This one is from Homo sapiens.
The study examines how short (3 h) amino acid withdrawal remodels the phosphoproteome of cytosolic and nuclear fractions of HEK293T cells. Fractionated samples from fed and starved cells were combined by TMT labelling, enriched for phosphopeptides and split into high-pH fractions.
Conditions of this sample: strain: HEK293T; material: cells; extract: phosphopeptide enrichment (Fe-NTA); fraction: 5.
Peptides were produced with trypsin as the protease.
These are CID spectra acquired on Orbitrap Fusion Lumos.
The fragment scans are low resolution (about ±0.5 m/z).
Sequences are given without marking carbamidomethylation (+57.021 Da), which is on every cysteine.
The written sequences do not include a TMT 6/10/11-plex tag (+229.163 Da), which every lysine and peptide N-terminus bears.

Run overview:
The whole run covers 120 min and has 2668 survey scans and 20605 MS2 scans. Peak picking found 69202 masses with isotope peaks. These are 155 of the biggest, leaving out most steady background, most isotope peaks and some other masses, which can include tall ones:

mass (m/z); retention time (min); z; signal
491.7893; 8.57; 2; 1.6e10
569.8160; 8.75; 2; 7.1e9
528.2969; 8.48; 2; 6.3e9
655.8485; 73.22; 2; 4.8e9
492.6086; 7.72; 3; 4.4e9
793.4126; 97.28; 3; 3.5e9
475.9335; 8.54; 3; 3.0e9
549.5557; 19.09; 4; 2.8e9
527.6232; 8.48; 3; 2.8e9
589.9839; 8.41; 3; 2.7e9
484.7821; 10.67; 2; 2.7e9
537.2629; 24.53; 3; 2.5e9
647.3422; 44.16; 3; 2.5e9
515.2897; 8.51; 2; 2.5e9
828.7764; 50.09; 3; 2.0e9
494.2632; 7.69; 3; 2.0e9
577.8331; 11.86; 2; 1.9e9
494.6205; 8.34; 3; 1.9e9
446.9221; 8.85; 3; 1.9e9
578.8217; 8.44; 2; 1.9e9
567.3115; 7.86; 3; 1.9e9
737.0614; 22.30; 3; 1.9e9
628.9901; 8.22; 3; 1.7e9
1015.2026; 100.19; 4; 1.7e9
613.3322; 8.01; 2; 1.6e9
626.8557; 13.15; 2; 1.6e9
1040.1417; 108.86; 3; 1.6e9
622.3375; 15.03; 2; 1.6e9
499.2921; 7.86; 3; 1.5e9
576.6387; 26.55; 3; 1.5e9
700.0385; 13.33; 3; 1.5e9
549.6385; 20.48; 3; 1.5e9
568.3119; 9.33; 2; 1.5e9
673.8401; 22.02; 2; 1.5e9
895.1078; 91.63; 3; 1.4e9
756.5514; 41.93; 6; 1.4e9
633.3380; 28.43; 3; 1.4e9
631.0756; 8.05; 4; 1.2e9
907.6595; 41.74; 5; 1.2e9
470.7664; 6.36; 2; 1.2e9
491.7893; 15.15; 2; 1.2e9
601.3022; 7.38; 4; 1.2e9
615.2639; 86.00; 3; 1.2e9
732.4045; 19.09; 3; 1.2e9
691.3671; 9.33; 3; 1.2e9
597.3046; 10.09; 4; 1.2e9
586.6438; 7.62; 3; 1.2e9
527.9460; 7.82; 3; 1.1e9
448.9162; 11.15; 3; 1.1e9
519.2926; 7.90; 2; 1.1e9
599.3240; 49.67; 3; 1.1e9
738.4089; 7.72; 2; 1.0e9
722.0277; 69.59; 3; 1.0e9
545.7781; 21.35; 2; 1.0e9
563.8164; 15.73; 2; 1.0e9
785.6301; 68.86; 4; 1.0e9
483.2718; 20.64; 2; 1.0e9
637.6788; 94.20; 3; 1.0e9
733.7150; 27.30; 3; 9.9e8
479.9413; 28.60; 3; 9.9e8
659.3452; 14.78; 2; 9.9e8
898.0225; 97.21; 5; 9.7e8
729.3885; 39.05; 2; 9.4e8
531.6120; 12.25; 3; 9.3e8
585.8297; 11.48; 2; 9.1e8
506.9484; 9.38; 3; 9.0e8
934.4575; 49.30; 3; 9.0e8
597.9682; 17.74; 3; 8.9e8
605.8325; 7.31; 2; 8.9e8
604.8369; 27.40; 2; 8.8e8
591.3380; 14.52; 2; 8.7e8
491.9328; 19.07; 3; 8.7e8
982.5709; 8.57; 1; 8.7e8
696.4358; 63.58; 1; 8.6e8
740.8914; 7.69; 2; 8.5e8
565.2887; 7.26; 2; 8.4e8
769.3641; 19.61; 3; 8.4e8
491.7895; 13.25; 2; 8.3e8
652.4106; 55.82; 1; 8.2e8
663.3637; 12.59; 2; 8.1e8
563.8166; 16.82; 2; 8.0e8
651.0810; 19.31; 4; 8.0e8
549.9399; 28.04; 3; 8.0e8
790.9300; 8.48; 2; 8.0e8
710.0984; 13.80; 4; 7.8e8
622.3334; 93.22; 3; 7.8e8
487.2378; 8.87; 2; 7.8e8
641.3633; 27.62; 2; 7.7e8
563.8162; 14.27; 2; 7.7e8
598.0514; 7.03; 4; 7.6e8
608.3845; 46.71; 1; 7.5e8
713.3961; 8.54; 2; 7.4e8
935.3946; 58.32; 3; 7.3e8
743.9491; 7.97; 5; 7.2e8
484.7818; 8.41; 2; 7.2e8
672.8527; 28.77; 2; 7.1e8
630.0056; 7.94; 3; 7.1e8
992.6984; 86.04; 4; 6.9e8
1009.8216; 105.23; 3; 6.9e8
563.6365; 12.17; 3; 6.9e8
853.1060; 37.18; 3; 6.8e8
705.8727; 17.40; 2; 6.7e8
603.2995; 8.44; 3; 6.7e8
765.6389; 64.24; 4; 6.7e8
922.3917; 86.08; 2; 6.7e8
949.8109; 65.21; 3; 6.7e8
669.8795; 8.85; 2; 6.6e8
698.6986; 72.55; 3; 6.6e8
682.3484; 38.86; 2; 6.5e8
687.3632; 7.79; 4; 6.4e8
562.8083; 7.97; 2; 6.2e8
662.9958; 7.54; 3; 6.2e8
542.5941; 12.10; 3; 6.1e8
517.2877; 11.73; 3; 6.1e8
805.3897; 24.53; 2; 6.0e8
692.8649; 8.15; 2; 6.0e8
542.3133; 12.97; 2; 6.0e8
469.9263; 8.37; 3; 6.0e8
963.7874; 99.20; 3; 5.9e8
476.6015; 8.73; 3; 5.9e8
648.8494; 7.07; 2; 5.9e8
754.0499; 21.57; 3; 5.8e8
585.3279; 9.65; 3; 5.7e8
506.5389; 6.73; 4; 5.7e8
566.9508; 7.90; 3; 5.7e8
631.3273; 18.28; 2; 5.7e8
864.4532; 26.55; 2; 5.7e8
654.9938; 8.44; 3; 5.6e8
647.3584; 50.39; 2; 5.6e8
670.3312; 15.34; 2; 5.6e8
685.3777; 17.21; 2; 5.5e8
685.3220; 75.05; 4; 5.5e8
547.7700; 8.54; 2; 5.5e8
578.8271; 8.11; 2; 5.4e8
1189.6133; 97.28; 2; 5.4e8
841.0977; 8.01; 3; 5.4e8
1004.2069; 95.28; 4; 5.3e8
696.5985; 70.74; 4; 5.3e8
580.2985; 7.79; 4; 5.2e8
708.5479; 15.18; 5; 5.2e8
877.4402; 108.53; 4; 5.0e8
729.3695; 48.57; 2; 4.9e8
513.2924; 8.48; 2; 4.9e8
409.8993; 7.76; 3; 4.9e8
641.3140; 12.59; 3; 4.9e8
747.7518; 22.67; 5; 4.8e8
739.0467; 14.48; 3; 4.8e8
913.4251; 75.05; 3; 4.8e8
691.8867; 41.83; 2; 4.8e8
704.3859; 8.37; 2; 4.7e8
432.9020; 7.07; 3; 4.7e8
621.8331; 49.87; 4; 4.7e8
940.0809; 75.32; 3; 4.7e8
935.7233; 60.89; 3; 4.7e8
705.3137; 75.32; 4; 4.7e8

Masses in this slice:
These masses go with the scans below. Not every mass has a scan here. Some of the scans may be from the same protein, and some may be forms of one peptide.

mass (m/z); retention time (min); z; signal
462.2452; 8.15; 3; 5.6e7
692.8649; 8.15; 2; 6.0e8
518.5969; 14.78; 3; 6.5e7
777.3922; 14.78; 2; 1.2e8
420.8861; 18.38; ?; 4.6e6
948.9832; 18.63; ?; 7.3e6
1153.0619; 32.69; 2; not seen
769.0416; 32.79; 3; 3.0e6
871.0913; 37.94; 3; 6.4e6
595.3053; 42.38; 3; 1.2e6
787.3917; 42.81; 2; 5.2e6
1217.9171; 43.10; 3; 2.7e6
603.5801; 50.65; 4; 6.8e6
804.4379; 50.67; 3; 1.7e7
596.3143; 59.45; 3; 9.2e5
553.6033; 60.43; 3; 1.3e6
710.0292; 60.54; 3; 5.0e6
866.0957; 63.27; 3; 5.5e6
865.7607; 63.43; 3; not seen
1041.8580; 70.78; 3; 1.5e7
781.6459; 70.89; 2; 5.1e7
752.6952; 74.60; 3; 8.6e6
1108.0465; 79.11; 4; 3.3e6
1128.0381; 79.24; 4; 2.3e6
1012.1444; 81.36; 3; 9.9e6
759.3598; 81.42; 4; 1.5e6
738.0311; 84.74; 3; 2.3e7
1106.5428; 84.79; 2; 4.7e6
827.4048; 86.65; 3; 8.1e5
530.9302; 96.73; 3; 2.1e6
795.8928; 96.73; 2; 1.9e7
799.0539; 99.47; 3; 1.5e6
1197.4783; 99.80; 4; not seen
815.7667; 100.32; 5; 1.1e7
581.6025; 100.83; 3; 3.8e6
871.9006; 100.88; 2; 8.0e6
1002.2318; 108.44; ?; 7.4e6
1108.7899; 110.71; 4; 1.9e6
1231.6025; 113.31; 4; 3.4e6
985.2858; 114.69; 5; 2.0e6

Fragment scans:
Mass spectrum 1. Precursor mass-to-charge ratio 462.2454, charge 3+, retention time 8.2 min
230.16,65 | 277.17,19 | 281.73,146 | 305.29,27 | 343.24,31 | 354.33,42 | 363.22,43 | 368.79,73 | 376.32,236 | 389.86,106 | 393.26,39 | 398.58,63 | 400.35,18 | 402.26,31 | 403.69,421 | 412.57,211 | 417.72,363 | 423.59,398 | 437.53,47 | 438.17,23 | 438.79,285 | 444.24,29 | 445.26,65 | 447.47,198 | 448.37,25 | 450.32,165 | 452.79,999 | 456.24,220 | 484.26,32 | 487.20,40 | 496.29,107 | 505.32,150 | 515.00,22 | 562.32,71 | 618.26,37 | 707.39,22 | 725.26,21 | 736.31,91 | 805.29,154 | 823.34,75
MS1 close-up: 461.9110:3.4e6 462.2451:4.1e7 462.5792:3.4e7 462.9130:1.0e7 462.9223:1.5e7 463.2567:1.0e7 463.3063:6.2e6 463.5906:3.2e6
Proposed peptide: QGS[Phospho]PGSVSK - near certain
Fragment ions:
ion	m/z
y1	376.32
y3	562.32
y3^2	281.73
y6^2	402.26
b5	736.31
b5^2	368.79
b6	823.34
y2-18	445.26
b3-98	484.26
b6-98	725.26
b6-18	805.29
b6-98^2	363.22
b7-18^2	452.79
b8-18^2	496.29
b6^2 or b7-98^2	412.57
b8^2 or y8-18^2	505.32

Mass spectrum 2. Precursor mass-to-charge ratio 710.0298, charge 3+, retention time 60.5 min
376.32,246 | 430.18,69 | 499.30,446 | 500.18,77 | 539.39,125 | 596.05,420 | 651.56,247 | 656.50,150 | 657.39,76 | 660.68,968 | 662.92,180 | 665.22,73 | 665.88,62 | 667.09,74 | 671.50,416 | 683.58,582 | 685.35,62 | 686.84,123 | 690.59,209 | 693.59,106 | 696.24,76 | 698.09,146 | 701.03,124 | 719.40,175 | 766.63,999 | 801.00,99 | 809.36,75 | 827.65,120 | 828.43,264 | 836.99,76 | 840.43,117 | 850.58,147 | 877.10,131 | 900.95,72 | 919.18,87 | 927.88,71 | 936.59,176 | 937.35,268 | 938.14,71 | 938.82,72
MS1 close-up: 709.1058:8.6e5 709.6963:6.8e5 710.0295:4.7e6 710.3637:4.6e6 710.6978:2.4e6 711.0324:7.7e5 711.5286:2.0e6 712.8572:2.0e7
Proposed peptide: TVS[Phospho]PDEITTRPMDK - near certain
Fragment ions:
ion	m/z
y1	376.32
y4	719.40
y7^2	539.39
y8^2	596.05
y9^2	660.68
y11^2	766.63
b2	430.18
b5	809.36
b13^2	877.10
y9-18^2	651.56
y12-98^2	801.00
b3-98	499.30
b6-98	840.43
b10-98^2	656.50
b3-98+i	500.18

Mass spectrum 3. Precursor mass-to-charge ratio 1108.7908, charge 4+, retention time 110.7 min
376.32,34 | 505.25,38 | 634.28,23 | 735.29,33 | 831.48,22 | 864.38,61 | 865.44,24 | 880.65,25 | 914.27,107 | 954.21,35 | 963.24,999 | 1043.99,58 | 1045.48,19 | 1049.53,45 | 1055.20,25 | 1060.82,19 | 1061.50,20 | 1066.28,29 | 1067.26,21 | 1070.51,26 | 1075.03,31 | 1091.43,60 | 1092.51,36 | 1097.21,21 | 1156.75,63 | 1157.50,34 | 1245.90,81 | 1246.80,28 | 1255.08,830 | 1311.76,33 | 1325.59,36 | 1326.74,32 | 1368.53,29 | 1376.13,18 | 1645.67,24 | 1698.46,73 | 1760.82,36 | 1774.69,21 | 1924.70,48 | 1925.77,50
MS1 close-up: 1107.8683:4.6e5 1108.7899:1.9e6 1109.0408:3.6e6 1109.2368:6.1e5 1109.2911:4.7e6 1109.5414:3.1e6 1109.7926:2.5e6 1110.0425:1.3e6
Proposed peptide: LNLS[Phospho]PSQYINEENLPVYPDEINSSDSINIETEEK - likely / LNLSPS[Phospho]QYINEENLPVYPDEINSSDSINIETEEK - long shot
Positional isomers that this scan does not fully resolve.
Fragment ions (top candidate):
ion	m/z
y1	376.32
y2	505.25
y3	634.28
y4	735.29
y5	864.38
y7	1091.43
y17^2	1075.03
y18^2	1156.75
y20^2	1255.08
b7	1049.53
b9	1325.59
b14	1924.70
b14^2	963.24
b14-98^2	914.27
y20-18^2 or y20-17^2	1245.90
y5+i	865.44
y7+i	1092.51
b9+i	1326.74
b14+i	1925.77

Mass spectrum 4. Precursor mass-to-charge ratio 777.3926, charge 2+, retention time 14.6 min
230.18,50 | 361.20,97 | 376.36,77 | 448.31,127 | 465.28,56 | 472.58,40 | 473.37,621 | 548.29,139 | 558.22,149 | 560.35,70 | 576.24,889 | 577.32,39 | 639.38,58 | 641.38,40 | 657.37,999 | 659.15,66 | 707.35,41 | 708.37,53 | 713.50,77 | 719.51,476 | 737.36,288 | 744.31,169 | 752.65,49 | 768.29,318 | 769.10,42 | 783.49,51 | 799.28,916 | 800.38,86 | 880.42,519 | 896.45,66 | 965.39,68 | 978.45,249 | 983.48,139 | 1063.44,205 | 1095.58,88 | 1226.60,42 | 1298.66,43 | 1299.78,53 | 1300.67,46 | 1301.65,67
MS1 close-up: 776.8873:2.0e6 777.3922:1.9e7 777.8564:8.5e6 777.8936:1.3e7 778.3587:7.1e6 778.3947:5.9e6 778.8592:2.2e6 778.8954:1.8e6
Proposed peptide: MSQPGS[Phospho]PSPK - very likely / MSQPGSPS[Phospho]PK - long shot
Positional isomers that this scan does not fully resolve.
Fragment ions (top candidate):
ion	m/z
y1	376.36
y2	473.37
y3	560.35
y4	657.37
y7	978.45
b1	361.20
b2	448.31
b3	576.24
y4-18	639.38
y6-98	783.49
y7-98	880.42
y9-98	1095.58
b3-18	558.22
b6-98	799.28
b7-98	896.45
b8-98	983.48
b8-18	1063.44
a3	548.29
p-18^2	768.29
b3+i	577.32
b6-98+i	800.38

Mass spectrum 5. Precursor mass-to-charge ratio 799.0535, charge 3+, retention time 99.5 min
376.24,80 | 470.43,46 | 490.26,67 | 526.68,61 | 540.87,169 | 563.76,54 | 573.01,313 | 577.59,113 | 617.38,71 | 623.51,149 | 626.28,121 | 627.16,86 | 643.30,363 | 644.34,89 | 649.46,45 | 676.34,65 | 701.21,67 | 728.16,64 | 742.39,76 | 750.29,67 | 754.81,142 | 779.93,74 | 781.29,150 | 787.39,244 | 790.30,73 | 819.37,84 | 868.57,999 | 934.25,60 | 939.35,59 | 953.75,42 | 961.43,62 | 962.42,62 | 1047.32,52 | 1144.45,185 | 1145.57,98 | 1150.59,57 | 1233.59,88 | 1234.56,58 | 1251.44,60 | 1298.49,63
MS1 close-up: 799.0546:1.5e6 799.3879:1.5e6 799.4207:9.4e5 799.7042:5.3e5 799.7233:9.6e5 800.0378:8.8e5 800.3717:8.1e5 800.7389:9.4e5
Proposed peptide: LVANDS[Phospho]QLTPLEEWSNNR - near certain
Fragment ions:
ion	m/z
y4	490.26
y5	676.34
y7	934.25
y8	1047.32
y9	1144.45
y9^2	573.01
y10^2	623.51
b5	742.39
b8	1150.59
b9	1251.44
b14^2	953.75
y9-18^2	563.76
b7-98	939.35
b9-18	1233.59
b9-98^2	577.59
b9-18^2	617.38
b9^2 or b10-98^2	626.28
y9+i	1145.57

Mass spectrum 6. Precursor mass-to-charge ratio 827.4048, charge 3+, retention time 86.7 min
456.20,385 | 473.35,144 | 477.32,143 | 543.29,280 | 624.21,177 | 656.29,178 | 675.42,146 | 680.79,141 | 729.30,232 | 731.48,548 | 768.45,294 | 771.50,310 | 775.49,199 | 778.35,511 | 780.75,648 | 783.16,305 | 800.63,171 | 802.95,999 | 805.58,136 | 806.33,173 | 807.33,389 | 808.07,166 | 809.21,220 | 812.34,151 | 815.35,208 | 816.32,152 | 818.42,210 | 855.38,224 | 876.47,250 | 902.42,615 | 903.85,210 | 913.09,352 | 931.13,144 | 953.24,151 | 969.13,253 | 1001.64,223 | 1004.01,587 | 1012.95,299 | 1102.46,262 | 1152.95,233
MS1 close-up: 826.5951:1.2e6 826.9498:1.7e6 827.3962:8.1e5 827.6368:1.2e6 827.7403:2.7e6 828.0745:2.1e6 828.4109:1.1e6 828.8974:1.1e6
Proposed peptide: RGS[Phospho]DIDNPTLTVMDISPPSR - toss-up / RGSDIDNPT[Phospho]LTVMDISPPSR - long shot / RGSDIDNPTLT[Phospho]VMDISPPSR - long shot
Positional isomers that this scan does not fully resolve.
Fragment ions (top candidate):
ion	m/z
y4	456.20
y5	543.29
y6	656.29
y7	771.50
y8	902.42
y9	1001.64
y10	1102.46
b6	953.24
b6^2	477.32
b14^2	913.09
b10-18^2	680.79
b11-18^2	731.48
b13-98^2	806.33
b16-18^2	1004.01
b13^2 or b6-98	855.38
b16^2 or b17-98^2	1012.95

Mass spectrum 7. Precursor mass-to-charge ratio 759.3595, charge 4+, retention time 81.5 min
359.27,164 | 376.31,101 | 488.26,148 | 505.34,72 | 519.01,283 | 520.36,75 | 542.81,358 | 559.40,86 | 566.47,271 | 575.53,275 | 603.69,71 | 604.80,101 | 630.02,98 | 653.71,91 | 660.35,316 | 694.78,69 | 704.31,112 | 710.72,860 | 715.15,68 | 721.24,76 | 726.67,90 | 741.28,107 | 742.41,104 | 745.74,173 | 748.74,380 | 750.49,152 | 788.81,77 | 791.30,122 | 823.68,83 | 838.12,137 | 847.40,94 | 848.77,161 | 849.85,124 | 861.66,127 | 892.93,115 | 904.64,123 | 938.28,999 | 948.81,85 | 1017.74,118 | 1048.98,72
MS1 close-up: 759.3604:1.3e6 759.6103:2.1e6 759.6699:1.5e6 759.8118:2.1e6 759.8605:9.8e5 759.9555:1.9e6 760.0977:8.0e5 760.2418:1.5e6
Proposed peptide: RSS[Phospho]DPALIGLSTSVSDSNFSSEEPSR - toss-up / RS[Phospho]SDPALIGLSTSVSDSNFSSEEPSR - toss-up
Positional isomers that this scan does not fully resolve.
Fragment ions (top candidate):
ion	m/z
y3	359.27
y4	488.26
y6	704.31
y7	791.30
y8	938.28
y13^2	721.24
b7^2	519.01
b8^2	575.53
b9^2	603.69
b10^2	660.35
b14^2	847.40
b16^2	948.81
b18^2	1048.98
b13-98^2	748.74
b13-18^2	788.81

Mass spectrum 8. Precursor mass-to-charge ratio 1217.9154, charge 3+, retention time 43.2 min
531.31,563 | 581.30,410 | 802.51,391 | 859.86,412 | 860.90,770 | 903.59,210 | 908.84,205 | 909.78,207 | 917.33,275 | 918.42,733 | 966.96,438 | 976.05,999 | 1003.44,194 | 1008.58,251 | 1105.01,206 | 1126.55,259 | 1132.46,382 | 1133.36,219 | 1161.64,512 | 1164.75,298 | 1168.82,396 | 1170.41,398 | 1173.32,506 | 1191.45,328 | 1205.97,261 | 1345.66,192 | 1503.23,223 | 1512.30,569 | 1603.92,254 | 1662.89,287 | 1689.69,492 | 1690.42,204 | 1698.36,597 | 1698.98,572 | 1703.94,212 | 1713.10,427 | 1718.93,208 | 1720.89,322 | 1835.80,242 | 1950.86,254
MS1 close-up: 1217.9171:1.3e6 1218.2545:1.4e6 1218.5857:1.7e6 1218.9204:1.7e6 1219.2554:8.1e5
Proposed peptide: WDEQTSNTKGDDDEES[Phospho]DEEAVKK - very likely
Fragment ions:
ion	m/z
y4	903.59
y6	1161.64
y6^2	581.30
y11^2	908.84
b2	531.31
b8	1191.45
b11	1720.89
b11^2	860.90
b12	1835.80
b12^2	918.42
b13	1950.86
b13^2	976.05
b15^2	1105.01
y8-98	1345.66
y10-98	1603.92
y10-98^2	802.51
y11-98	1718.93
y11-98^2	859.86
y12-98^2	917.33
y14-98^2	1003.44
y21-98^2	1512.30
y21-98^3	1008.58
b12-18^2 or b12-17^2	909.78

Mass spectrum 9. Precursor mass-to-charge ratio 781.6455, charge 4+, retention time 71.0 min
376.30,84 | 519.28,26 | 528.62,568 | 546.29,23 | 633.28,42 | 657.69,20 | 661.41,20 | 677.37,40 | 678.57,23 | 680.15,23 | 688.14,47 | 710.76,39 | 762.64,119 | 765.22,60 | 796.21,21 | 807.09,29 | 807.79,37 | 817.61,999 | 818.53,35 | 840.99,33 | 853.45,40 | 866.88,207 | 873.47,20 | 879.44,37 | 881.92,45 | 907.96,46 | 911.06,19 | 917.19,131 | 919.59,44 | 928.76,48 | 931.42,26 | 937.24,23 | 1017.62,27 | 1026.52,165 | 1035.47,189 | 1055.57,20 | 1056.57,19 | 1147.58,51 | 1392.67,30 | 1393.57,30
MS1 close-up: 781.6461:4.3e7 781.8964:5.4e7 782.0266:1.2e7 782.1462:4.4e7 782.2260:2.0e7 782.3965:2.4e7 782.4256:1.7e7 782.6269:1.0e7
Proposed peptide: TPTPST[Phospho]PGDTQPNTPAPVPPAEDGIK - long shot / TPT[Phospho]PSTPGDTQPNTPAPVPPAEDGIK - long shot / T[Phospho]PTPSTPGDTQPNTPAPVPPAEDGIK - long shot / TPTPSTPGDTQPNT[Phospho]PAPVPPAEDGIK - long shot
Positional isomers that this scan does not fully resolve.
Fragment ions (top candidate):
ion	m/z
y1	376.30
y3	546.29
y4	661.41
y8	1055.57
y8^2	528.62
y14^2	817.61
y15^2	866.88
b11	1392.67
b18^2	1035.47
b11+i	1393.57

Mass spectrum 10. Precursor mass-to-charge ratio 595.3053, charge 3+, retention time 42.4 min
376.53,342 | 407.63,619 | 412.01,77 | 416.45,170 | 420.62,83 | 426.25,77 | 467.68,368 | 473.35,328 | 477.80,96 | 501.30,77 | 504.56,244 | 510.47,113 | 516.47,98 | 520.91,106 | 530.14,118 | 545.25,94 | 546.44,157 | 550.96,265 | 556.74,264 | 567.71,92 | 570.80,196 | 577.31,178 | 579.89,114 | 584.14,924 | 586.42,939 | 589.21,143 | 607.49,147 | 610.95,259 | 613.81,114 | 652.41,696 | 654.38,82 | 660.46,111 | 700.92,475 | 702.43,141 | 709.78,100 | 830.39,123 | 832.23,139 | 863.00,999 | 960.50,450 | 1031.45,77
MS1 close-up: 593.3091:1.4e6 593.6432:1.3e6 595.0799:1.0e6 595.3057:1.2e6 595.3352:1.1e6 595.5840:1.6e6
Proposed peptide: EVMLQNGET[Phospho]PK - very likely
Fragment ions:
ion	m/z
y1	376.53
y2	473.35
y3	654.38
y5^2	420.62
y6^2	477.80
b4	702.43
b5	830.39
b7^2	501.30
y5-18^2	412.01
b9-98^2	607.49

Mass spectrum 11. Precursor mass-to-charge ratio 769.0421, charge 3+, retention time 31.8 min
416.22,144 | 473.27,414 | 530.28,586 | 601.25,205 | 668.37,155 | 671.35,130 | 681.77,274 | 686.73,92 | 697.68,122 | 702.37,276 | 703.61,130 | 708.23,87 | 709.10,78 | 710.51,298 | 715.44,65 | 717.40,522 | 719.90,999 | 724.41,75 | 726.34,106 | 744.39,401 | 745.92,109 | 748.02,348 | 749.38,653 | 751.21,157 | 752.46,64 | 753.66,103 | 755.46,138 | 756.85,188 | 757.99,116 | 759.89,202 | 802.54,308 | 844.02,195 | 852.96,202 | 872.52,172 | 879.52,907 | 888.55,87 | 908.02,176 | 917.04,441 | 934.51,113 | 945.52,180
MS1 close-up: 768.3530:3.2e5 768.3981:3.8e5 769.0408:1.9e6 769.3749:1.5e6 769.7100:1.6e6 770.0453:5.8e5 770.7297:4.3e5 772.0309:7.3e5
Proposed peptide: NGS[Phospho]PTPAGSLGGGAVATAGGPGSR - toss-up / NGSPTPAGS[Phospho]LGGGAVATAGGPGSR - long shot / NGSPT[Phospho]PAGSLGGGAVATAGGPGSR - long shot
Positional isomers that this scan does not fully resolve.
Fragment ions (top candidate):
ion	m/z
y4	416.22
y5	473.27
y6	530.28
y7	601.25
y8	702.37
y10	872.52
b7	934.51
b13^2	681.77
b14^2	717.40
b16^2	802.54
b17^2	852.96
b18^2	888.55
b19^2	917.04
b16-98^2	753.66
b17-18^2	844.02
b18-18^2	879.52
b19-18^2	908.02
b5-98 or b14-98^2	668.37

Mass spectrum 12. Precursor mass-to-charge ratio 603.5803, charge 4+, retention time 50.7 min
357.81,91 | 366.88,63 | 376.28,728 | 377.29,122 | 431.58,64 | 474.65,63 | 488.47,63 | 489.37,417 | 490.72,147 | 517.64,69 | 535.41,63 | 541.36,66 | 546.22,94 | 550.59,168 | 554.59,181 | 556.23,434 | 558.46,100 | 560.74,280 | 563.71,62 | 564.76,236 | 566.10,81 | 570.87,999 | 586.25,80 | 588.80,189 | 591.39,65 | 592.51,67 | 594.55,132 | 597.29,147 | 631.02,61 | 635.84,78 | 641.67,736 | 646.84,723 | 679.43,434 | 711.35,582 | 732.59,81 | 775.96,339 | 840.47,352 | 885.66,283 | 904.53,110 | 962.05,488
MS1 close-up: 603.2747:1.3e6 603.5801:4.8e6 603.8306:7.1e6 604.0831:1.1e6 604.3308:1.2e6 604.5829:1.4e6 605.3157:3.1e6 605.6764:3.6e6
Proposed peptide: VQTT[Phospho]PKVEEEQDLK - very likely / VQT[Phospho]TPKVEEEQDLK - long shot
Positional isomers that this scan does not fully resolve.
Fragment ions (top candidate):
ion	m/z
y1	376.28
y2	489.37
y4	732.59
y4^2	366.88
y7^2	560.74
b6^2	597.29
b7^2	646.84
b8^2	711.35
b9^2	775.96
b10^2	840.47
b11^2	904.53
b12^2	962.05
b3-17	541.36
b3 or y10^3	558.46
y1+i	377.29

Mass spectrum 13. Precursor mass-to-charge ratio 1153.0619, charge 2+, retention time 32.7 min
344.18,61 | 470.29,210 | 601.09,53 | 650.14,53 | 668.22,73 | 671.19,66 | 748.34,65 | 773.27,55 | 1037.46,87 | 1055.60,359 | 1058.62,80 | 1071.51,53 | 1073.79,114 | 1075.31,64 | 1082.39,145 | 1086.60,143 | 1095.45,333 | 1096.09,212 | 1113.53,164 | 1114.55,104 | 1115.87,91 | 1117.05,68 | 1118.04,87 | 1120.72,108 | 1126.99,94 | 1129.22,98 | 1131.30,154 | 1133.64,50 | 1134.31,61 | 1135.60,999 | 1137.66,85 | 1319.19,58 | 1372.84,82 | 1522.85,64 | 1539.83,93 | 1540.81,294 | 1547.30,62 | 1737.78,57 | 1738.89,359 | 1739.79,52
Proposed peptide: NGS[Phospho]PTPAGSLGGGAVATAGGPGSR - very likely
Fragment ions:
ion	m/z
y7	601.09
y9	773.27
y19	1539.83
y21	1737.78
b1	344.18
y19-17	1522.85
b3-98	470.29
b5-98	668.22
b5-18	748.34

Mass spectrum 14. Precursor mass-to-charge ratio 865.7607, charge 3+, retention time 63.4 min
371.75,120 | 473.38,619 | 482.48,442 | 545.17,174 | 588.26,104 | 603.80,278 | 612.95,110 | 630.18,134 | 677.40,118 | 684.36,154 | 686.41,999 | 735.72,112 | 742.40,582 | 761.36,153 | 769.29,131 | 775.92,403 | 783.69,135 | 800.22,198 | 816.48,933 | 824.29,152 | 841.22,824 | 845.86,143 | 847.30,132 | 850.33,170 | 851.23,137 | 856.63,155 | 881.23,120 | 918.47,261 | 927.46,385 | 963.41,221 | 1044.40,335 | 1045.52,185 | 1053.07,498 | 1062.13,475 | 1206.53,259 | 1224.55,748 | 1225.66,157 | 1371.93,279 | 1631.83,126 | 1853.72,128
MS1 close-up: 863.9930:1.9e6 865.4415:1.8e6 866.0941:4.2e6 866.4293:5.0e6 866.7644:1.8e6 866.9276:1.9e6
Proposed peptide: SPS[Phospho]PASTSTVPNMTDAPTAPK - long shot / S[Phospho]PSPASTSTVPNMTDAPTAPK - long shot / SPSPAS[Phospho]TSTVPNMTDAPTAPK - long shot
Positional isomers that this scan does not fully resolve.
Fragment ions (top candidate):
ion	m/z
y2	473.38
y5	742.40
y5^2	371.75
y11	1371.93
y11^2	686.41
y12^2	735.72
b10	1224.55
b10^2	612.95
b13^2	783.69
b16	1853.72
b16^2	927.46
b19^2	1062.13
y11-18^2	677.40
b10-18	1206.53
b10-18^2	603.80
b16-18^2	918.47
b19-18^2	1053.07
b10+i	1225.66

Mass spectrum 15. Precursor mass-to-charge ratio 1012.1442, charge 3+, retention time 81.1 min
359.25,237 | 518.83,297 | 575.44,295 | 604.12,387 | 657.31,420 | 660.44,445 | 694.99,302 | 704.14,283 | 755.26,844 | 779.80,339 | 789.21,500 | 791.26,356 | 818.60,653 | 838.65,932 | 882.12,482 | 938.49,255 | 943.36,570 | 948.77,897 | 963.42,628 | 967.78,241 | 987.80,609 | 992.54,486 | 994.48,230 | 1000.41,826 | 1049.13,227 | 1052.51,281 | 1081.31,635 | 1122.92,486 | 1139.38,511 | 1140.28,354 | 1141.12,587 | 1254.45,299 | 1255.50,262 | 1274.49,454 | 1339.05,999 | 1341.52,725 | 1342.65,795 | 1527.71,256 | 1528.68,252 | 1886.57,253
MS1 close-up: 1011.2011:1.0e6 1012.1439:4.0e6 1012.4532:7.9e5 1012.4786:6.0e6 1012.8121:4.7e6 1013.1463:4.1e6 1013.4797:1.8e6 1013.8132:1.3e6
Proposed peptide: RS[Phospho]SDPALIGLSTSVSDSNFSSEEPSR - likely / RSS[Phospho]DPALIGLSTSVSDSNFSSEEPSR - long shot
Positional isomers that this scan does not fully resolve.
Fragment ions (top candidate):
ion	m/z
y3	359.25
y7	791.26
y9	1052.51
y10	1139.38
y11	1254.45
y12	1341.52
y14	1527.71
y18^2	943.36
b4	755.26
b7^2	518.83
b8^2	575.44
b9^2	604.12
b10^2	660.44
b16^2	948.77
b18^2	1049.13
b19^2	1122.92
b22^2	1274.49
b23^2	1339.05
b4-98	657.31
b15-18^2	882.12
y6 or b11^2	704.14
y8 or b7-98	938.49
y19^2 or b18-98^2	1000.41
y10+i	1140.28
y11+i	1255.50
y14+i	1528.68

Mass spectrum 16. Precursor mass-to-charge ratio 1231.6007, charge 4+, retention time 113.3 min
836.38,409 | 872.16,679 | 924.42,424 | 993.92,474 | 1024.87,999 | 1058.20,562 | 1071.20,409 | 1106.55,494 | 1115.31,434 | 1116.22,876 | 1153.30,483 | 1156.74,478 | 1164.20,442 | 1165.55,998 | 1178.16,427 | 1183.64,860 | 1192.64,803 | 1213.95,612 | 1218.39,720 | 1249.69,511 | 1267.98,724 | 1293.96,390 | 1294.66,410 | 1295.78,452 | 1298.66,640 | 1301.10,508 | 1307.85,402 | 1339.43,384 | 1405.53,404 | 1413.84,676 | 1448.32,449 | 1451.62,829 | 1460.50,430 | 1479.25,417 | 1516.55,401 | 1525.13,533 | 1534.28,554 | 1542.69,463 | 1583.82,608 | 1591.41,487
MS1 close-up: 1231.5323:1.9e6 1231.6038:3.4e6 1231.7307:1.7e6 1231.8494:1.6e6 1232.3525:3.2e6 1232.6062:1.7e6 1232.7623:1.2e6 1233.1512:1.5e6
Proposed peptide: LQAYLEEHAEEEANEEDVLGDETEEEET[Phospho]KPIELPVK via the M+1 peak - long shot / LQAYLEEHAEEEANEEDVLGDET[Phospho]EEEETKPIELPVK via the M+1 peak - long shot / YGDFSVIAMTDVEAGT[Phospho]QEVIGDYFGKEGRFEMRPNVK - long shot
Fragment ions (top candidate):
ion	m/z
y7	1024.87
b10	1413.84
b13^2	872.16
b16^2	1058.20
b21^2	1307.85
y27^3 or b8	1213.95

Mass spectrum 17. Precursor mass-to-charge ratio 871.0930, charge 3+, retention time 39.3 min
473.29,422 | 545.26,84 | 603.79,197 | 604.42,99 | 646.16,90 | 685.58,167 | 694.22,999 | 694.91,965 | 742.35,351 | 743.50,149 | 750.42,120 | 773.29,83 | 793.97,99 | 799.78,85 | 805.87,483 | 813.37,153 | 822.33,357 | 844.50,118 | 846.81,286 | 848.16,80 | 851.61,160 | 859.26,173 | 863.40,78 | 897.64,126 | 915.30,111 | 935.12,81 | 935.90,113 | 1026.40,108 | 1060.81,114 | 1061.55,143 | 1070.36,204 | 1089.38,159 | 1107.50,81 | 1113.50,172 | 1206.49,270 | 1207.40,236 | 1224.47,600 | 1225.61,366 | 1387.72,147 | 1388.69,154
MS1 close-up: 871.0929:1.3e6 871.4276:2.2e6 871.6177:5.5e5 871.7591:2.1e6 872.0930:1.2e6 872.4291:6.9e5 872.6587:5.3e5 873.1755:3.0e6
Proposed peptide: SPS[Phospho]PASTSTVPNM[Oxidation]TDAPTAPK - toss-up / S[Phospho]PSPASTSTVPNM[Oxidation]TDAPTAPK - long shot / SPSPAS[Phospho]TSTVPNM[Oxidation]TDAPTAPK - long shot / SPSPAST[Phospho]STVPNM[Oxidation]TDAPTAPK - long shot
Positional isomers that this scan does not fully resolve.
Fragment ions (top candidate):
ion	m/z
y2	473.29
y5	742.35
y6	813.37
y10^2	646.16
y11	1387.72
y11^2	694.22
b10	1224.47
b16^2	935.90
b19^2	1070.36
b9-18	1107.50
b10-18	1206.49
b10-18^2	603.79
y5+i	743.50
b10-18+i	1207.40
b10+i	1225.61
y11+i	1388.69

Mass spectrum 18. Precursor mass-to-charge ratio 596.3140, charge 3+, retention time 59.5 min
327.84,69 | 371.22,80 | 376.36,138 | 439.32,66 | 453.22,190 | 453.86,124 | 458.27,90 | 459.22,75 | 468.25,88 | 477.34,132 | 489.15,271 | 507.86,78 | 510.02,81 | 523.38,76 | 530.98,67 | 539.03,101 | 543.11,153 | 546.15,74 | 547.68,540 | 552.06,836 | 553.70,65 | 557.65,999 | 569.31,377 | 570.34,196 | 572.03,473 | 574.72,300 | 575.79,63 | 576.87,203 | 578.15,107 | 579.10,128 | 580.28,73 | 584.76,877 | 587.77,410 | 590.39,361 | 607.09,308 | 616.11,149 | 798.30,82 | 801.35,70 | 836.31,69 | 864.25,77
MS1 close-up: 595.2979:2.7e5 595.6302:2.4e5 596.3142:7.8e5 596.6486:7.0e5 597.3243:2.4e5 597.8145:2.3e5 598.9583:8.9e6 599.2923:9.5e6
Proposed peptide: IDVPPTANT[Phospho]PTPVR - likely / IDVPPT[Phospho]ANTPTPVR - long shot
Positional isomers that this scan does not fully resolve.
Fragment ions (top candidate):
ion	m/z
y3	371.22
y5	569.31
y7	864.25
y8^2	468.25
y11^2	616.11
b2	458.27
b7-18^2	453.22
p-18^3	590.39

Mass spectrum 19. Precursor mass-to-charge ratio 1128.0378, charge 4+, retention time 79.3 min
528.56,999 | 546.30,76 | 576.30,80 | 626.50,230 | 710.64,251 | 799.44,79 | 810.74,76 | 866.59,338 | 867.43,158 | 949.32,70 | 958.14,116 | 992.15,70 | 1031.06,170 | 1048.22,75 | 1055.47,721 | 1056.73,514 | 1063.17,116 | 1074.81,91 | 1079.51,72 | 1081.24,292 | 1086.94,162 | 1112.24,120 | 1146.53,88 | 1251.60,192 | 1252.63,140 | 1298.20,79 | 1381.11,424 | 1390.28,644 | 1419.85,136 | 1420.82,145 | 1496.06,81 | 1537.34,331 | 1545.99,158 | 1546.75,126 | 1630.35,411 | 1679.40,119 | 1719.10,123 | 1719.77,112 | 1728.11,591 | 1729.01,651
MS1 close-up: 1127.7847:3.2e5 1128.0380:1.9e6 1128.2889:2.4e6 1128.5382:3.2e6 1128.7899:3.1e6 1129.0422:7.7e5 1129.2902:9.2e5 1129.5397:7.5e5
Proposed peptide: MSQPGS[Phospho]PS[Phospho]PKTPTPST[Phospho]PGDTQPNTPAPVPPAEDGIK - long shot / MSQPGS[Phospho]PS[Phospho]PKT[Phospho]PTPSTPGDTQPNTPAPVPPAEDGIK - long shot / MSQPGS[Phospho]PS[Phospho]PKTPT[Phospho]PSTPGDTQPNTPAPVPPAEDGIK - long shot / MSQPGS[Phospho]PSPKTPT[Phospho]PST[Phospho]PGDTQPNTPAPVPPAEDGIK - long shot
Positional isomers that this scan does not fully resolve.
Fragment ions (top candidate):
ion	m/z
y3	546.30
y8	1055.47
y8^2	528.56
y10	1251.60
y10^2	626.50
y12	1419.85
y12^2	710.64
y15^2	866.59
y23^2	1298.20
b3	576.30
b24^2	1545.99
b28^2	1728.11
b6-98	799.44
b28-18^2 or b28-17^2	1719.10
y10+i	1252.63
y12+i	1420.82

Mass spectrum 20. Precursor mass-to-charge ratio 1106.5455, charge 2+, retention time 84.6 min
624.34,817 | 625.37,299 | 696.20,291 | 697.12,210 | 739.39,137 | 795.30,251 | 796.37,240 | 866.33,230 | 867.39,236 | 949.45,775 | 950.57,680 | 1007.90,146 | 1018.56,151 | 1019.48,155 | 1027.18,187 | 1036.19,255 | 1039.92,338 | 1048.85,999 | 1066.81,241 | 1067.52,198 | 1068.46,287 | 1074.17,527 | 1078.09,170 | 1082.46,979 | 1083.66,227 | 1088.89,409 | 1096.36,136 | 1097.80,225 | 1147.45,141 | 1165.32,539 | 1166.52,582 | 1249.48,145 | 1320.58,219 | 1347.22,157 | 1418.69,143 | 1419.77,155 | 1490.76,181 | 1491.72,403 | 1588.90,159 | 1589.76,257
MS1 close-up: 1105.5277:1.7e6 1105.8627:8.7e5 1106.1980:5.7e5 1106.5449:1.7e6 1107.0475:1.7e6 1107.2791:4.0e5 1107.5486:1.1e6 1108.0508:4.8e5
Proposed peptide: YSSEVATES[Phospho]PLDFTK - very likely
Fragment ions:
ion	m/z
y3	624.34
y4	739.39
y6	949.45
b4	696.20
b5	795.30
b6	866.33
b8	1096.36
y7-98	1018.56
y8-98	1147.45
y11-98	1418.69
b12-98	1490.76
a8	1068.46
y3+i	625.37
y11-98+i	1419.77

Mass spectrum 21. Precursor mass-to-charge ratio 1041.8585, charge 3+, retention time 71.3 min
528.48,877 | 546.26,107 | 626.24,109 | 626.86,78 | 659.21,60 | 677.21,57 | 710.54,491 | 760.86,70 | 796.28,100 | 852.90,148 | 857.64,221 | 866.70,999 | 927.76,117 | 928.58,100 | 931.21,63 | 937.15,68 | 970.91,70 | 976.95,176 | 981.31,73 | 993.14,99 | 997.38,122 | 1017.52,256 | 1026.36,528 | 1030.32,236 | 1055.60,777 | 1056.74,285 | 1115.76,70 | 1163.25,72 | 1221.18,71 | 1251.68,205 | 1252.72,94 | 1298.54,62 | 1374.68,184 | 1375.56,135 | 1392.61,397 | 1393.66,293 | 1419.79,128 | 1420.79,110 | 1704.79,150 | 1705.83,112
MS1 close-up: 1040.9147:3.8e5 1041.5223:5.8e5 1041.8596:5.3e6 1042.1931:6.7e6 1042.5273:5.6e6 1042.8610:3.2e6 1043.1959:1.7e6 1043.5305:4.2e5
Proposed peptide: TPT[Phospho]PSTPGDTQPNTPAPVPPAEDGIK - toss-up / T[Phospho]PTPSTPGDTQPNTPAPVPPAEDGIK - long shot / TPTPST[Phospho]PGDTQPNTPAPVPPAEDGIK - long shot / TPTPS[Phospho]TPGDTQPNTPAPVPPAEDGIK - long shot
Positional isomers that this scan does not fully resolve.
Fragment ions (top candidate):
ion	m/z
y3	546.26
y8	1055.60
y8^2	528.48
y10	1251.68
y10^2	626.24
y12	1419.79
y12^2	710.54
y13^2	760.86
y15^2	866.70
y17^2	981.31
y20^2	1115.76
b11	1392.61
b14	1704.79
y15-18^2	857.64
b18-18^2	1026.36
b14^2 or b15-98^2	852.90
b17-18^2 or b17-17^2	976.95
b25^2 or b11-18	1374.68
y8+i	1056.74
y10+i	1252.72
b11+i	1393.66
y12+i	1420.79
b14+i	1705.83

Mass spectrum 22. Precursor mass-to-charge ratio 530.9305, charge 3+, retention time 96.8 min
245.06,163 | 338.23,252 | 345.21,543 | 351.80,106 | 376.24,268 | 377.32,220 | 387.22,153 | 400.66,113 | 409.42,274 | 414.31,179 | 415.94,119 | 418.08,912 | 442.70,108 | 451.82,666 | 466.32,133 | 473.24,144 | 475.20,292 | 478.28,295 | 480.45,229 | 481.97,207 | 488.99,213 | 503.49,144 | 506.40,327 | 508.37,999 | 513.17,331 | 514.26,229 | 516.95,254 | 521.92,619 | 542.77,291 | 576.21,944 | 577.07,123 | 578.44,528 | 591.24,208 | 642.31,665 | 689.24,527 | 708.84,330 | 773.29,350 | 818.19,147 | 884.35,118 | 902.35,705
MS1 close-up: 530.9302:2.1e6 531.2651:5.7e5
Proposed peptide: LALDMEIS[Phospho]AYR - very likely / LALDMEISAY[Phospho]R - long shot
Positional isomers that this scan does not fully resolve.
Fragment ions (top candidate):
ion	m/z
y2	338.23
y4	576.21
y5	689.24
y5^2	345.21
y6	818.19
y7^2	475.20
b2	414.31
b4	642.31
b5	773.29
b5^2	387.22
b6	902.35
b6^2	451.82
b7^2	508.37
b10^2	708.84
y4-98	478.28
y5-98	591.24
y7-18^2	466.32
b6-18^2	442.70
b8-98^2	542.77
b9-98^2	578.44
y4+i	577.07

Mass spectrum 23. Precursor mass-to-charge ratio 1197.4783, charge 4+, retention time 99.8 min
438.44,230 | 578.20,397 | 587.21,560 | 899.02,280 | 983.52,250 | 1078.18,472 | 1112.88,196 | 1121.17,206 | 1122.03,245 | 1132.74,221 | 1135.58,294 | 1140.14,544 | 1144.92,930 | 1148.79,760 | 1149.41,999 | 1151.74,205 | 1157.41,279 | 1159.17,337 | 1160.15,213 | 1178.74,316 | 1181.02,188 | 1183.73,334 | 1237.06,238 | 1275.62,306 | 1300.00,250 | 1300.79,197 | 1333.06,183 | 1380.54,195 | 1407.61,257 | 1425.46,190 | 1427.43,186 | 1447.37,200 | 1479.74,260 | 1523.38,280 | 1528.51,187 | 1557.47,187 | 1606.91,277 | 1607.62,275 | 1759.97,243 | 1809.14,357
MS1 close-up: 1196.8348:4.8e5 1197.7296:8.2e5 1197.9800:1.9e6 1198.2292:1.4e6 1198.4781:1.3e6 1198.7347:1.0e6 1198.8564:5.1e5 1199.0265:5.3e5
Proposed peptide: AVGPAHLPSLPPDWQDDQSDNQS[Phospho]DYS[Phospho]VAS[Phospho]EEGDEDFDER - long shot / AVGPAHLPSLPPDWQDDQS[Phospho]DNQS[Phospho]DYSVAS[Phospho]EEGDEDFDER - long shot / AVGPAHLPSLPPDWQDDQS[Phospho]DNQSDYS[Phospho]VAS[Phospho]EEGDEDFDER - long shot / AVGPAHLPS[Phospho]LPPDWQDDQSDNQS[Phospho]DYSVAS[Phospho]EEGDEDFDER - long shot
Positional isomers that this scan does not fully resolve.
Fragment ions (top candidate):
ion	m/z
y11	1407.61
y28^2	1759.97
b7^2	438.44
b10^2	587.21
b19^2	1121.17
b20^2	1178.74
b22^2	1300.00
y12-98	1380.54
y13-98	1479.74
y24-98^2	1447.37

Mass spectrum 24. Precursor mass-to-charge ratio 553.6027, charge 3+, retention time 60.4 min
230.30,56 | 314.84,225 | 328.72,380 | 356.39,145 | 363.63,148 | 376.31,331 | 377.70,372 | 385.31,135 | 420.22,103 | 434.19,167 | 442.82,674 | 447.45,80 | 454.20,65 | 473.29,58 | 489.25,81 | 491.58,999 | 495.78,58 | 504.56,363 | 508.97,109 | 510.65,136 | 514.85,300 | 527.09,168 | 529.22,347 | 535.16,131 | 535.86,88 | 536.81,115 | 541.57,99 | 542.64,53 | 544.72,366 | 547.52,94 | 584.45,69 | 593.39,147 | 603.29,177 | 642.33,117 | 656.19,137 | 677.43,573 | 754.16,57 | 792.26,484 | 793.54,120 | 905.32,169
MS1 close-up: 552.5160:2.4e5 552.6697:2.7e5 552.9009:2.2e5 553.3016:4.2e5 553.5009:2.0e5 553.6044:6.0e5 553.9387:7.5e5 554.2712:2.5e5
Proposed peptide: GS[Phospho]YHLDWDK - near certain
Fragment ions:
ion	m/z
y1	376.31
y3	677.43
y4	792.26
y5	905.32
y7^2	603.29
b2	454.20
b4	754.16
b4^2	377.70
b5^2	434.19
b8^2	642.33
y2-18	473.29
b2-98	356.39
b4-98^2	328.72
b5-98^2	385.31
b6-98^2	442.82
b7-98^2	535.86
b8-98^2	593.39
y2 or b6^2	491.58

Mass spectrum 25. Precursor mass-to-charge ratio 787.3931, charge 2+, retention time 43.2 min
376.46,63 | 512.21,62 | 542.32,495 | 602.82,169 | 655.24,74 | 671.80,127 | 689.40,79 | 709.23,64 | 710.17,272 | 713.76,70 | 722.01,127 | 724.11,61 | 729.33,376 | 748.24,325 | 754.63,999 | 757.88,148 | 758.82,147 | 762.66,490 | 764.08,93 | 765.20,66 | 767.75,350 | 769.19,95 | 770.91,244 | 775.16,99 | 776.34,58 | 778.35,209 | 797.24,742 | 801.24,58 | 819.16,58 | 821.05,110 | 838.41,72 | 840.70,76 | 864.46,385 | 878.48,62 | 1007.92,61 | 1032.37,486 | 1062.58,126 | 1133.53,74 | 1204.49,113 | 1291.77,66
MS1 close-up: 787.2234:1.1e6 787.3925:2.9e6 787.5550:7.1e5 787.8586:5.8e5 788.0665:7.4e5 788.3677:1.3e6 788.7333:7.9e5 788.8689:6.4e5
Proposed peptide: ALGAPGPAPTAASS[Phospho]P - very likely
Fragment ions:
ion	m/z
y5	512.21
y7	710.17
y11	1032.37
b4	542.32
b8	864.46
b10	1062.58
b11	1133.53
b13	1291.77
p-18^2	778.35

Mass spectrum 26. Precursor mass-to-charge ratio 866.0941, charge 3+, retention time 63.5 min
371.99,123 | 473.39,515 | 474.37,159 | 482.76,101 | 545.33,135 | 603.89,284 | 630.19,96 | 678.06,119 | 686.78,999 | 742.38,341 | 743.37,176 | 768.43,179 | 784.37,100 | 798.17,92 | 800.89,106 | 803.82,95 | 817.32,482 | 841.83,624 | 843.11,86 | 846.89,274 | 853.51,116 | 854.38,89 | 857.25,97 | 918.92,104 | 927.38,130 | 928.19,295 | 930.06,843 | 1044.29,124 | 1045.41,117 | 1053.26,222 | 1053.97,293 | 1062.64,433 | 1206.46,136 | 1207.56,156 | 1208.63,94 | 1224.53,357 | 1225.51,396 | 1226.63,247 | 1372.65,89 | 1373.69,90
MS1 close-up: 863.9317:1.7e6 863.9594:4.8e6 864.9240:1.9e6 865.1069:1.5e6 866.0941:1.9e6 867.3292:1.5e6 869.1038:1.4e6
Proposed peptide: SPS[Phospho]PASTSTVPNMTDAPTAPK via the M+1 peak - long shot / SPSPASTST[Phospho]VPN[Deamidated]MTDAPTAPK - long shot / SPSPASTS[Phospho]TVPNMTDAPTAPK via the M+1 peak - long shot / S[Phospho]PSPASTSTVPNMTDAPTAPK via the M+1 peak - long shot
Fragment ions (top candidate):
ion	m/z
y2	473.39
y5	742.38
y5^2	371.99
y11^2	686.78
b10	1224.53
b10-18	1206.46
b10-18^2	603.89
b15-98^2	843.11
b4 or y11-17^2	678.06
b16^2 or b17-98^2	927.38
y2+i	474.37
y5+i	743.37

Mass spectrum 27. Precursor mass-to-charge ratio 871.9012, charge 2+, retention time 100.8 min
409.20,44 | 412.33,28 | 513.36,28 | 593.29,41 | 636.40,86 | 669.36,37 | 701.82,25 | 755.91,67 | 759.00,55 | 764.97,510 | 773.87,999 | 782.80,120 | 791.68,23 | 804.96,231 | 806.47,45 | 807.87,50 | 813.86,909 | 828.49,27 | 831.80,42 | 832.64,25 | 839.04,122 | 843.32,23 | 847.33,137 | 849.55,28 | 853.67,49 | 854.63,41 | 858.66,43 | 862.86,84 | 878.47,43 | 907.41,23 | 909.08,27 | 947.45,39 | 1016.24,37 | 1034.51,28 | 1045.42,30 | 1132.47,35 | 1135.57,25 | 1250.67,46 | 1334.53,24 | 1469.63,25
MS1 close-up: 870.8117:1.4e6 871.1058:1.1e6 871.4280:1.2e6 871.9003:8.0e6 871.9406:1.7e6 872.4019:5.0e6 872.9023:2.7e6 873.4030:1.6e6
Proposed peptide: S[Phospho]LTSS[Phospho]LENIFSR - very likely / S[Phospho]LTS[Phospho]SLENIFSR - long shot
Positional isomers that this scan does not fully resolve.
Fragment ions (top candidate):
ion	m/z
y3	409.20
y5	636.40
y7	878.47
y8	1045.42
y9	1132.47
b9	1334.53
y8-98	947.45
y9-98	1034.51
y10-98	1135.57
b2-98	412.33
b3-98	513.36
b3-18	593.29
b5-18	847.33
p-18^2	862.86

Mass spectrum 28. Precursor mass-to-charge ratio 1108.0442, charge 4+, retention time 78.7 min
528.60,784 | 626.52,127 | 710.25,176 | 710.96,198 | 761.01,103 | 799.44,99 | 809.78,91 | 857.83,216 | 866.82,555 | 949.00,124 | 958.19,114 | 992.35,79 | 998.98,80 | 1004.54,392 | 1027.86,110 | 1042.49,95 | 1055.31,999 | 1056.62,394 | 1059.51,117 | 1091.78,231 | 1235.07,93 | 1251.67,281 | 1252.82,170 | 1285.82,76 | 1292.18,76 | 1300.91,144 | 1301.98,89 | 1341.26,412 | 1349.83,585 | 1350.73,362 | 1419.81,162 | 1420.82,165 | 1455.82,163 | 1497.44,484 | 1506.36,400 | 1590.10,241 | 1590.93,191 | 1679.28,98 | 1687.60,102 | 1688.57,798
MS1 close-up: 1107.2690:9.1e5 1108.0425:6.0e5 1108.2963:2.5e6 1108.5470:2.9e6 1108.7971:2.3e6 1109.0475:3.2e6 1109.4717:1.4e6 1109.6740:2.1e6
Proposed peptide: MSQPGS[Phospho]PS[Phospho]PKTPTPSTPGDTQPNTPAPVPPAEDGIK - long shot / MSQPGS[Phospho]PSPKT[Phospho]PTPSTPGDTQPNTPAPVPPAEDGIK - long shot / MSQPGS[Phospho]PSPKTPTPST[Phospho]PGDTQPNTPAPVPPAEDGIK - long shot / MSQPGS[Phospho]PSPKTPT[Phospho]PSTPGDTQPNTPAPVPPAEDGIK - long shot
Positional isomers that this scan does not fully resolve.
Fragment ions (top candidate):
ion	m/z
y8	1055.31
y8^2	528.60
y10	1251.67
y10^2	626.52
y12	1419.81
y12^2	710.25
y13^2	761.01
y15^2	866.82
b19^2	1235.07
b20^2	1285.82
b21^2	1349.83
b26^2	1590.10
b6-98	799.44
b11-98^2	809.78
b21-98^2	1300.91
b28-17^2 or b28-18^2	1679.28
b29-98^2 or b28^2	1687.60
y10+i	1252.82
y12+i	1420.82

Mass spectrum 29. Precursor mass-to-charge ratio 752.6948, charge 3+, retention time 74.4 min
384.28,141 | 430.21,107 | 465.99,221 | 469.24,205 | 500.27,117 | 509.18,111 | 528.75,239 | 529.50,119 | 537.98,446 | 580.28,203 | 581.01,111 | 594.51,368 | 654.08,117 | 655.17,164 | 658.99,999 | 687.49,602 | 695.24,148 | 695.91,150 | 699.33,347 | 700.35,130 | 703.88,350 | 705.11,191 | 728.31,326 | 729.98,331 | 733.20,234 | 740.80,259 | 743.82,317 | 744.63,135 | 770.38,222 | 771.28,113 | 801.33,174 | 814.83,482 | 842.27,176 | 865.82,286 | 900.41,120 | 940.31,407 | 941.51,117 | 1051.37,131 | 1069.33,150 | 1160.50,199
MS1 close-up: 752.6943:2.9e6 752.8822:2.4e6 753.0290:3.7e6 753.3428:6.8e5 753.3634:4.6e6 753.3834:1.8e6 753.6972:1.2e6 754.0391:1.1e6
Proposed peptide: ISHSLYSGIEGLDES[Phospho]PSR - very likely / ISHSLYSGIEGLDESPS[Phospho]R - long shot
Positional isomers that this scan does not fully resolve.
Fragment ions (top candidate):
ion	m/z
y5	655.17
y6	770.38
y8	940.31
y9	1069.33
b2	430.21
b5^2	384.28
b6^2	465.99
b8^2	537.98
b9^2	594.51
b10^2	658.99
b11^2	687.49
b12^2	743.82
b13^2	801.33
b14^2	865.82
y8-98	842.27
b15-98^2	900.41
b7^2 or y4-17	509.18
y6+i	771.28
y8+i	941.51

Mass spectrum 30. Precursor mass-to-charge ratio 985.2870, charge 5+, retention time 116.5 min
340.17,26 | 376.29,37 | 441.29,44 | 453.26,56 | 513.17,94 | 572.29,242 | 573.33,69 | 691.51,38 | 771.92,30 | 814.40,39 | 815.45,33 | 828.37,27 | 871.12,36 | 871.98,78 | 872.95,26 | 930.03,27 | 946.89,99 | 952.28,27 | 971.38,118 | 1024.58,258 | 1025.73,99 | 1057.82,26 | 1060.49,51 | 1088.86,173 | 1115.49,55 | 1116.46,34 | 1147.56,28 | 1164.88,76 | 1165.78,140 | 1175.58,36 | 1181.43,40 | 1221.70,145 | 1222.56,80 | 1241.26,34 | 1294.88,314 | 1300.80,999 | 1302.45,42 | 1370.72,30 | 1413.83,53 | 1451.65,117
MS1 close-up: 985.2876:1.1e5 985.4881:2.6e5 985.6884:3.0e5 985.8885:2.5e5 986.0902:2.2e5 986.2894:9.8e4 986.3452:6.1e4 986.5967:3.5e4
Proposed peptide: LQAYLEEHAEEEANEEDVLGDET[Phospho]EEEETKPIELPVK - likely / LQAYLEEHAEEEANEEDVLGDETEEEET[Phospho]KPIELPVK - long shot
Positional isomers that this scan does not fully resolve.
Fragment ions (top candidate):
ion	m/z
y1	376.29
y3	572.29
y5	814.40
y7	1024.58
y7^2	513.17
y8^2	691.51
y11^2	871.12
b11^2	771.92
b13^2	871.98
b16^2	1057.82
b17^2	1115.49
b19^2	1221.70
b2-18	453.26
y3+i	573.33
y7+i	1025.73

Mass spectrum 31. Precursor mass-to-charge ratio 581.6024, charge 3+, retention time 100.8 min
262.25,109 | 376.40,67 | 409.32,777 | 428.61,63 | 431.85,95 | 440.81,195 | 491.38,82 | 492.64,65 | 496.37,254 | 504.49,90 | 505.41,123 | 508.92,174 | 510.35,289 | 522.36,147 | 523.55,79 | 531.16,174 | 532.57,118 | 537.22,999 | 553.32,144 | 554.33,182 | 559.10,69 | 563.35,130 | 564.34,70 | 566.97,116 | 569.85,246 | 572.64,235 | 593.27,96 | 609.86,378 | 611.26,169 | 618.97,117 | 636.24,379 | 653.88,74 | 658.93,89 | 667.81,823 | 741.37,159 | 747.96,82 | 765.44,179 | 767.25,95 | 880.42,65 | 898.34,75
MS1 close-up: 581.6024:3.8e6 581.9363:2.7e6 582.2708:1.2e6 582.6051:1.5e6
Proposed peptide: SLTS[Phospho]S[Phospho]LENIFSR - long shot / S[Phospho]LTSS[Phospho]LENIFSR - long shot / S[Phospho]LT[Phospho]SSLENIFSR - long shot / S[Phospho]LTS[Phospho]SLENIFSR - long shot
Positional isomers that this scan does not fully resolve.
Fragment ions (top candidate):
ion	m/z
y2	262.25
y3	409.32
y4	522.36
y5	636.24
y6	765.44
b7^2	554.33
b8^2	611.26
b9^2	667.81
b10^2	741.37
b5-98	767.25
b6-98	880.42
b6-98^2	440.81
b9-98^2	618.97
b9-18^2	658.93
b7-98^2 or y4-17	505.41

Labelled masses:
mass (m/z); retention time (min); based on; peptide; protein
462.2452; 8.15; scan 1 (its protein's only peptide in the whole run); QGS[Phospho]PGSVSK; IGF2BP3 (rests on one peptide)
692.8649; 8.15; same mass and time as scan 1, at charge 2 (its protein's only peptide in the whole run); QGS[Phospho]PGSVSK; IGF2BP3 (rests on one peptide)
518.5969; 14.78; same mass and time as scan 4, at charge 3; MSQPGS[Phospho]PSPK (site uncertain); CHD4
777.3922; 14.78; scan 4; MSQPGS[Phospho]PSPK (site uncertain); CHD4
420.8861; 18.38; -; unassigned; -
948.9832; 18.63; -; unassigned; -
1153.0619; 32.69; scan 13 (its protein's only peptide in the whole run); NGS[Phospho]PTPAGSLGGGAVATAGGPGSR; FAM117B (rests on one peptide)
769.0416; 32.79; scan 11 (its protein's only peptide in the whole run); NGS[Phospho]PTPAGSLGGGAVATAGGPGSR (site uncertain); FAM117B (rests on one peptide)
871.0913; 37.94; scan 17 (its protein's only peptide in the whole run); SPS[Phospho]PASTSTVPNM[Oxidation]TDAPTAPK (site uncertain); ICE2 (rests on one peptide)
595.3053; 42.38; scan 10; EVMLQNGET[Phospho]PK; CHD4
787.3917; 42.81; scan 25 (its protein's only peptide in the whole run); ALGAPGPAPTAASS[Phospho]P; CASZ1 (rests on one peptide)
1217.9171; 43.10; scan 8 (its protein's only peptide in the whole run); WDEQTSNTKGDDDEES[Phospho]DEEAVKK; PRPF3 (rests on one peptide)
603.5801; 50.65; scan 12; VQTT[Phospho]PKVEEEQDLK (site uncertain); FNBP4
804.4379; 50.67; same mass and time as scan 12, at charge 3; VQTT[Phospho]PKVEEEQDLK (site uncertain); FNBP4
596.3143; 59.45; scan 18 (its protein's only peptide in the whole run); IDVPPTANT[Phospho]PTPVR (site uncertain); AGAP1 (rests on one peptide)
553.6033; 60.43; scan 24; GS[Phospho]YHLDWDK; TACC3
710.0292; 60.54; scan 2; TVS[Phospho]PDEITTRPMDK; KNL1
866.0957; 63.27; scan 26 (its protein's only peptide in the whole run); SPS[Phospho]PASTSTVPNMTDAPTAPK via the M+1 peak (only a guess); ICE2, if the peptide is right (rests on one peptide)
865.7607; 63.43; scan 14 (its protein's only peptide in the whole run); SPS[Phospho]PASTSTVPNMTDAPTAPK (only a guess); ICE2, if the peptide is right (rests on one peptide)
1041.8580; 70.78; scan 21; TPT[Phospho]PSTPGDTQPNTPAPVPPAEDGIK (site uncertain); CHD4
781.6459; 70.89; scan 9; TPTPST[Phospho]PGDTQPNTPAPVPPAEDGIK (only a guess); CHD4, if the peptide is right
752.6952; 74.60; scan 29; ISHSLYSGIEGLDES[Phospho]PSR (site uncertain); PARD3
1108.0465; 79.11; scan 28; MSQPGS[Phospho]PS[Phospho]PKTPTPSTPGDTQPNTPAPVPPAEDGIK (only a guess); CHD4, if the peptide is right
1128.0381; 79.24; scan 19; MSQPGS[Phospho]PS[Phospho]PKTPTPST[Phospho]PGDTQPNTPAPVPPAEDGIK (only a guess); CHD4, if the peptide is right
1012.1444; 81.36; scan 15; RS[Phospho]SDPALIGLSTSVSDSNFSSEEPSR (site uncertain); PARD3
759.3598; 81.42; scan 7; RSS[Phospho]DPALIGLSTSVSDSNFSSEEPSR (site uncertain); PARD3
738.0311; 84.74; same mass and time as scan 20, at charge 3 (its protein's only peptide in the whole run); YSSEVATES[Phospho]PLDFTK; NOC3L (rests on one peptide)
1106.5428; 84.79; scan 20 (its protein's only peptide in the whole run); YSSEVATES[Phospho]PLDFTK; NOC3L (rests on one peptide)
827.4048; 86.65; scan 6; RGS[Phospho]DIDNPTLTVMDISPPSR (site uncertain); MAP3K2
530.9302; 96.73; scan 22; LALDMEIS[Phospho]AYR (site uncertain); LMNB1
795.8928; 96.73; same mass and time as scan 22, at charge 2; LALDMEIS[Phospho]AYR (site uncertain); LMNB1
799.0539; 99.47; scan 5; LVANDS[Phospho]QLTPLEEWSNNR; KNL1
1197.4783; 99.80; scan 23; AVGPAHLPSLPPDWQDDQSDNQS[Phospho]DYS[Phospho]VAS[Phospho]EEGDEDFDER (only a guess); a variant or close relative of CHD4, if the peptide is right
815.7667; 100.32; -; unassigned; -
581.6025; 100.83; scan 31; SLTS[Phospho]S[Phospho]LENIFSR (site uncertain); TBC1D4
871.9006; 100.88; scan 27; S[Phospho]LTSS[Phospho]LENIFSR (site uncertain); TBC1D4
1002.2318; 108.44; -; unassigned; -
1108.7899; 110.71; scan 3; LNLS[Phospho]PSQYINEENLPVYPDEINSSDSINIETEEK (site uncertain); KNL1
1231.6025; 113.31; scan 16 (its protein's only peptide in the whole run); LQAYLEEHAEEEANEEDVLGDETEEEET[Phospho]KPIELPVK via the M+1 peak (only a guess); SARNP, if the peptide is right (rests on one peptide)
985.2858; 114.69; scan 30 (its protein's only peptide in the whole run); LQAYLEEHAEEEANEEDVLGDET[Phospho]EEEETKPIELPVK (site uncertain); SARNP (rests on one peptide)

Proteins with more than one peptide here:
- Scans 2, 3 and 5: 3 peptides of Outer kinetochore KNL1 complex subunit KNL1 (KNL1, Q8NG31). These scans cover residues 954-967, 1034-1051 and 1729-1762 of its 2342 residues.
- Scans 4, 10 and 21: 3 peptides of Chromodomain-helicase-DNA-binding protein 4 (CHD4, Q14839). These scans cover residues 1530-1565 and 1671-1681 of its 1912 residues. Scans 9, 19, 23 and 28 may belong here too.
- Scans 7, 15 and 29: 2 peptides of Partitioning defective 3 homolog (PARD3, Q8TEW0). These scans cover residues 142-167 and 714-731 of its 1356 residues.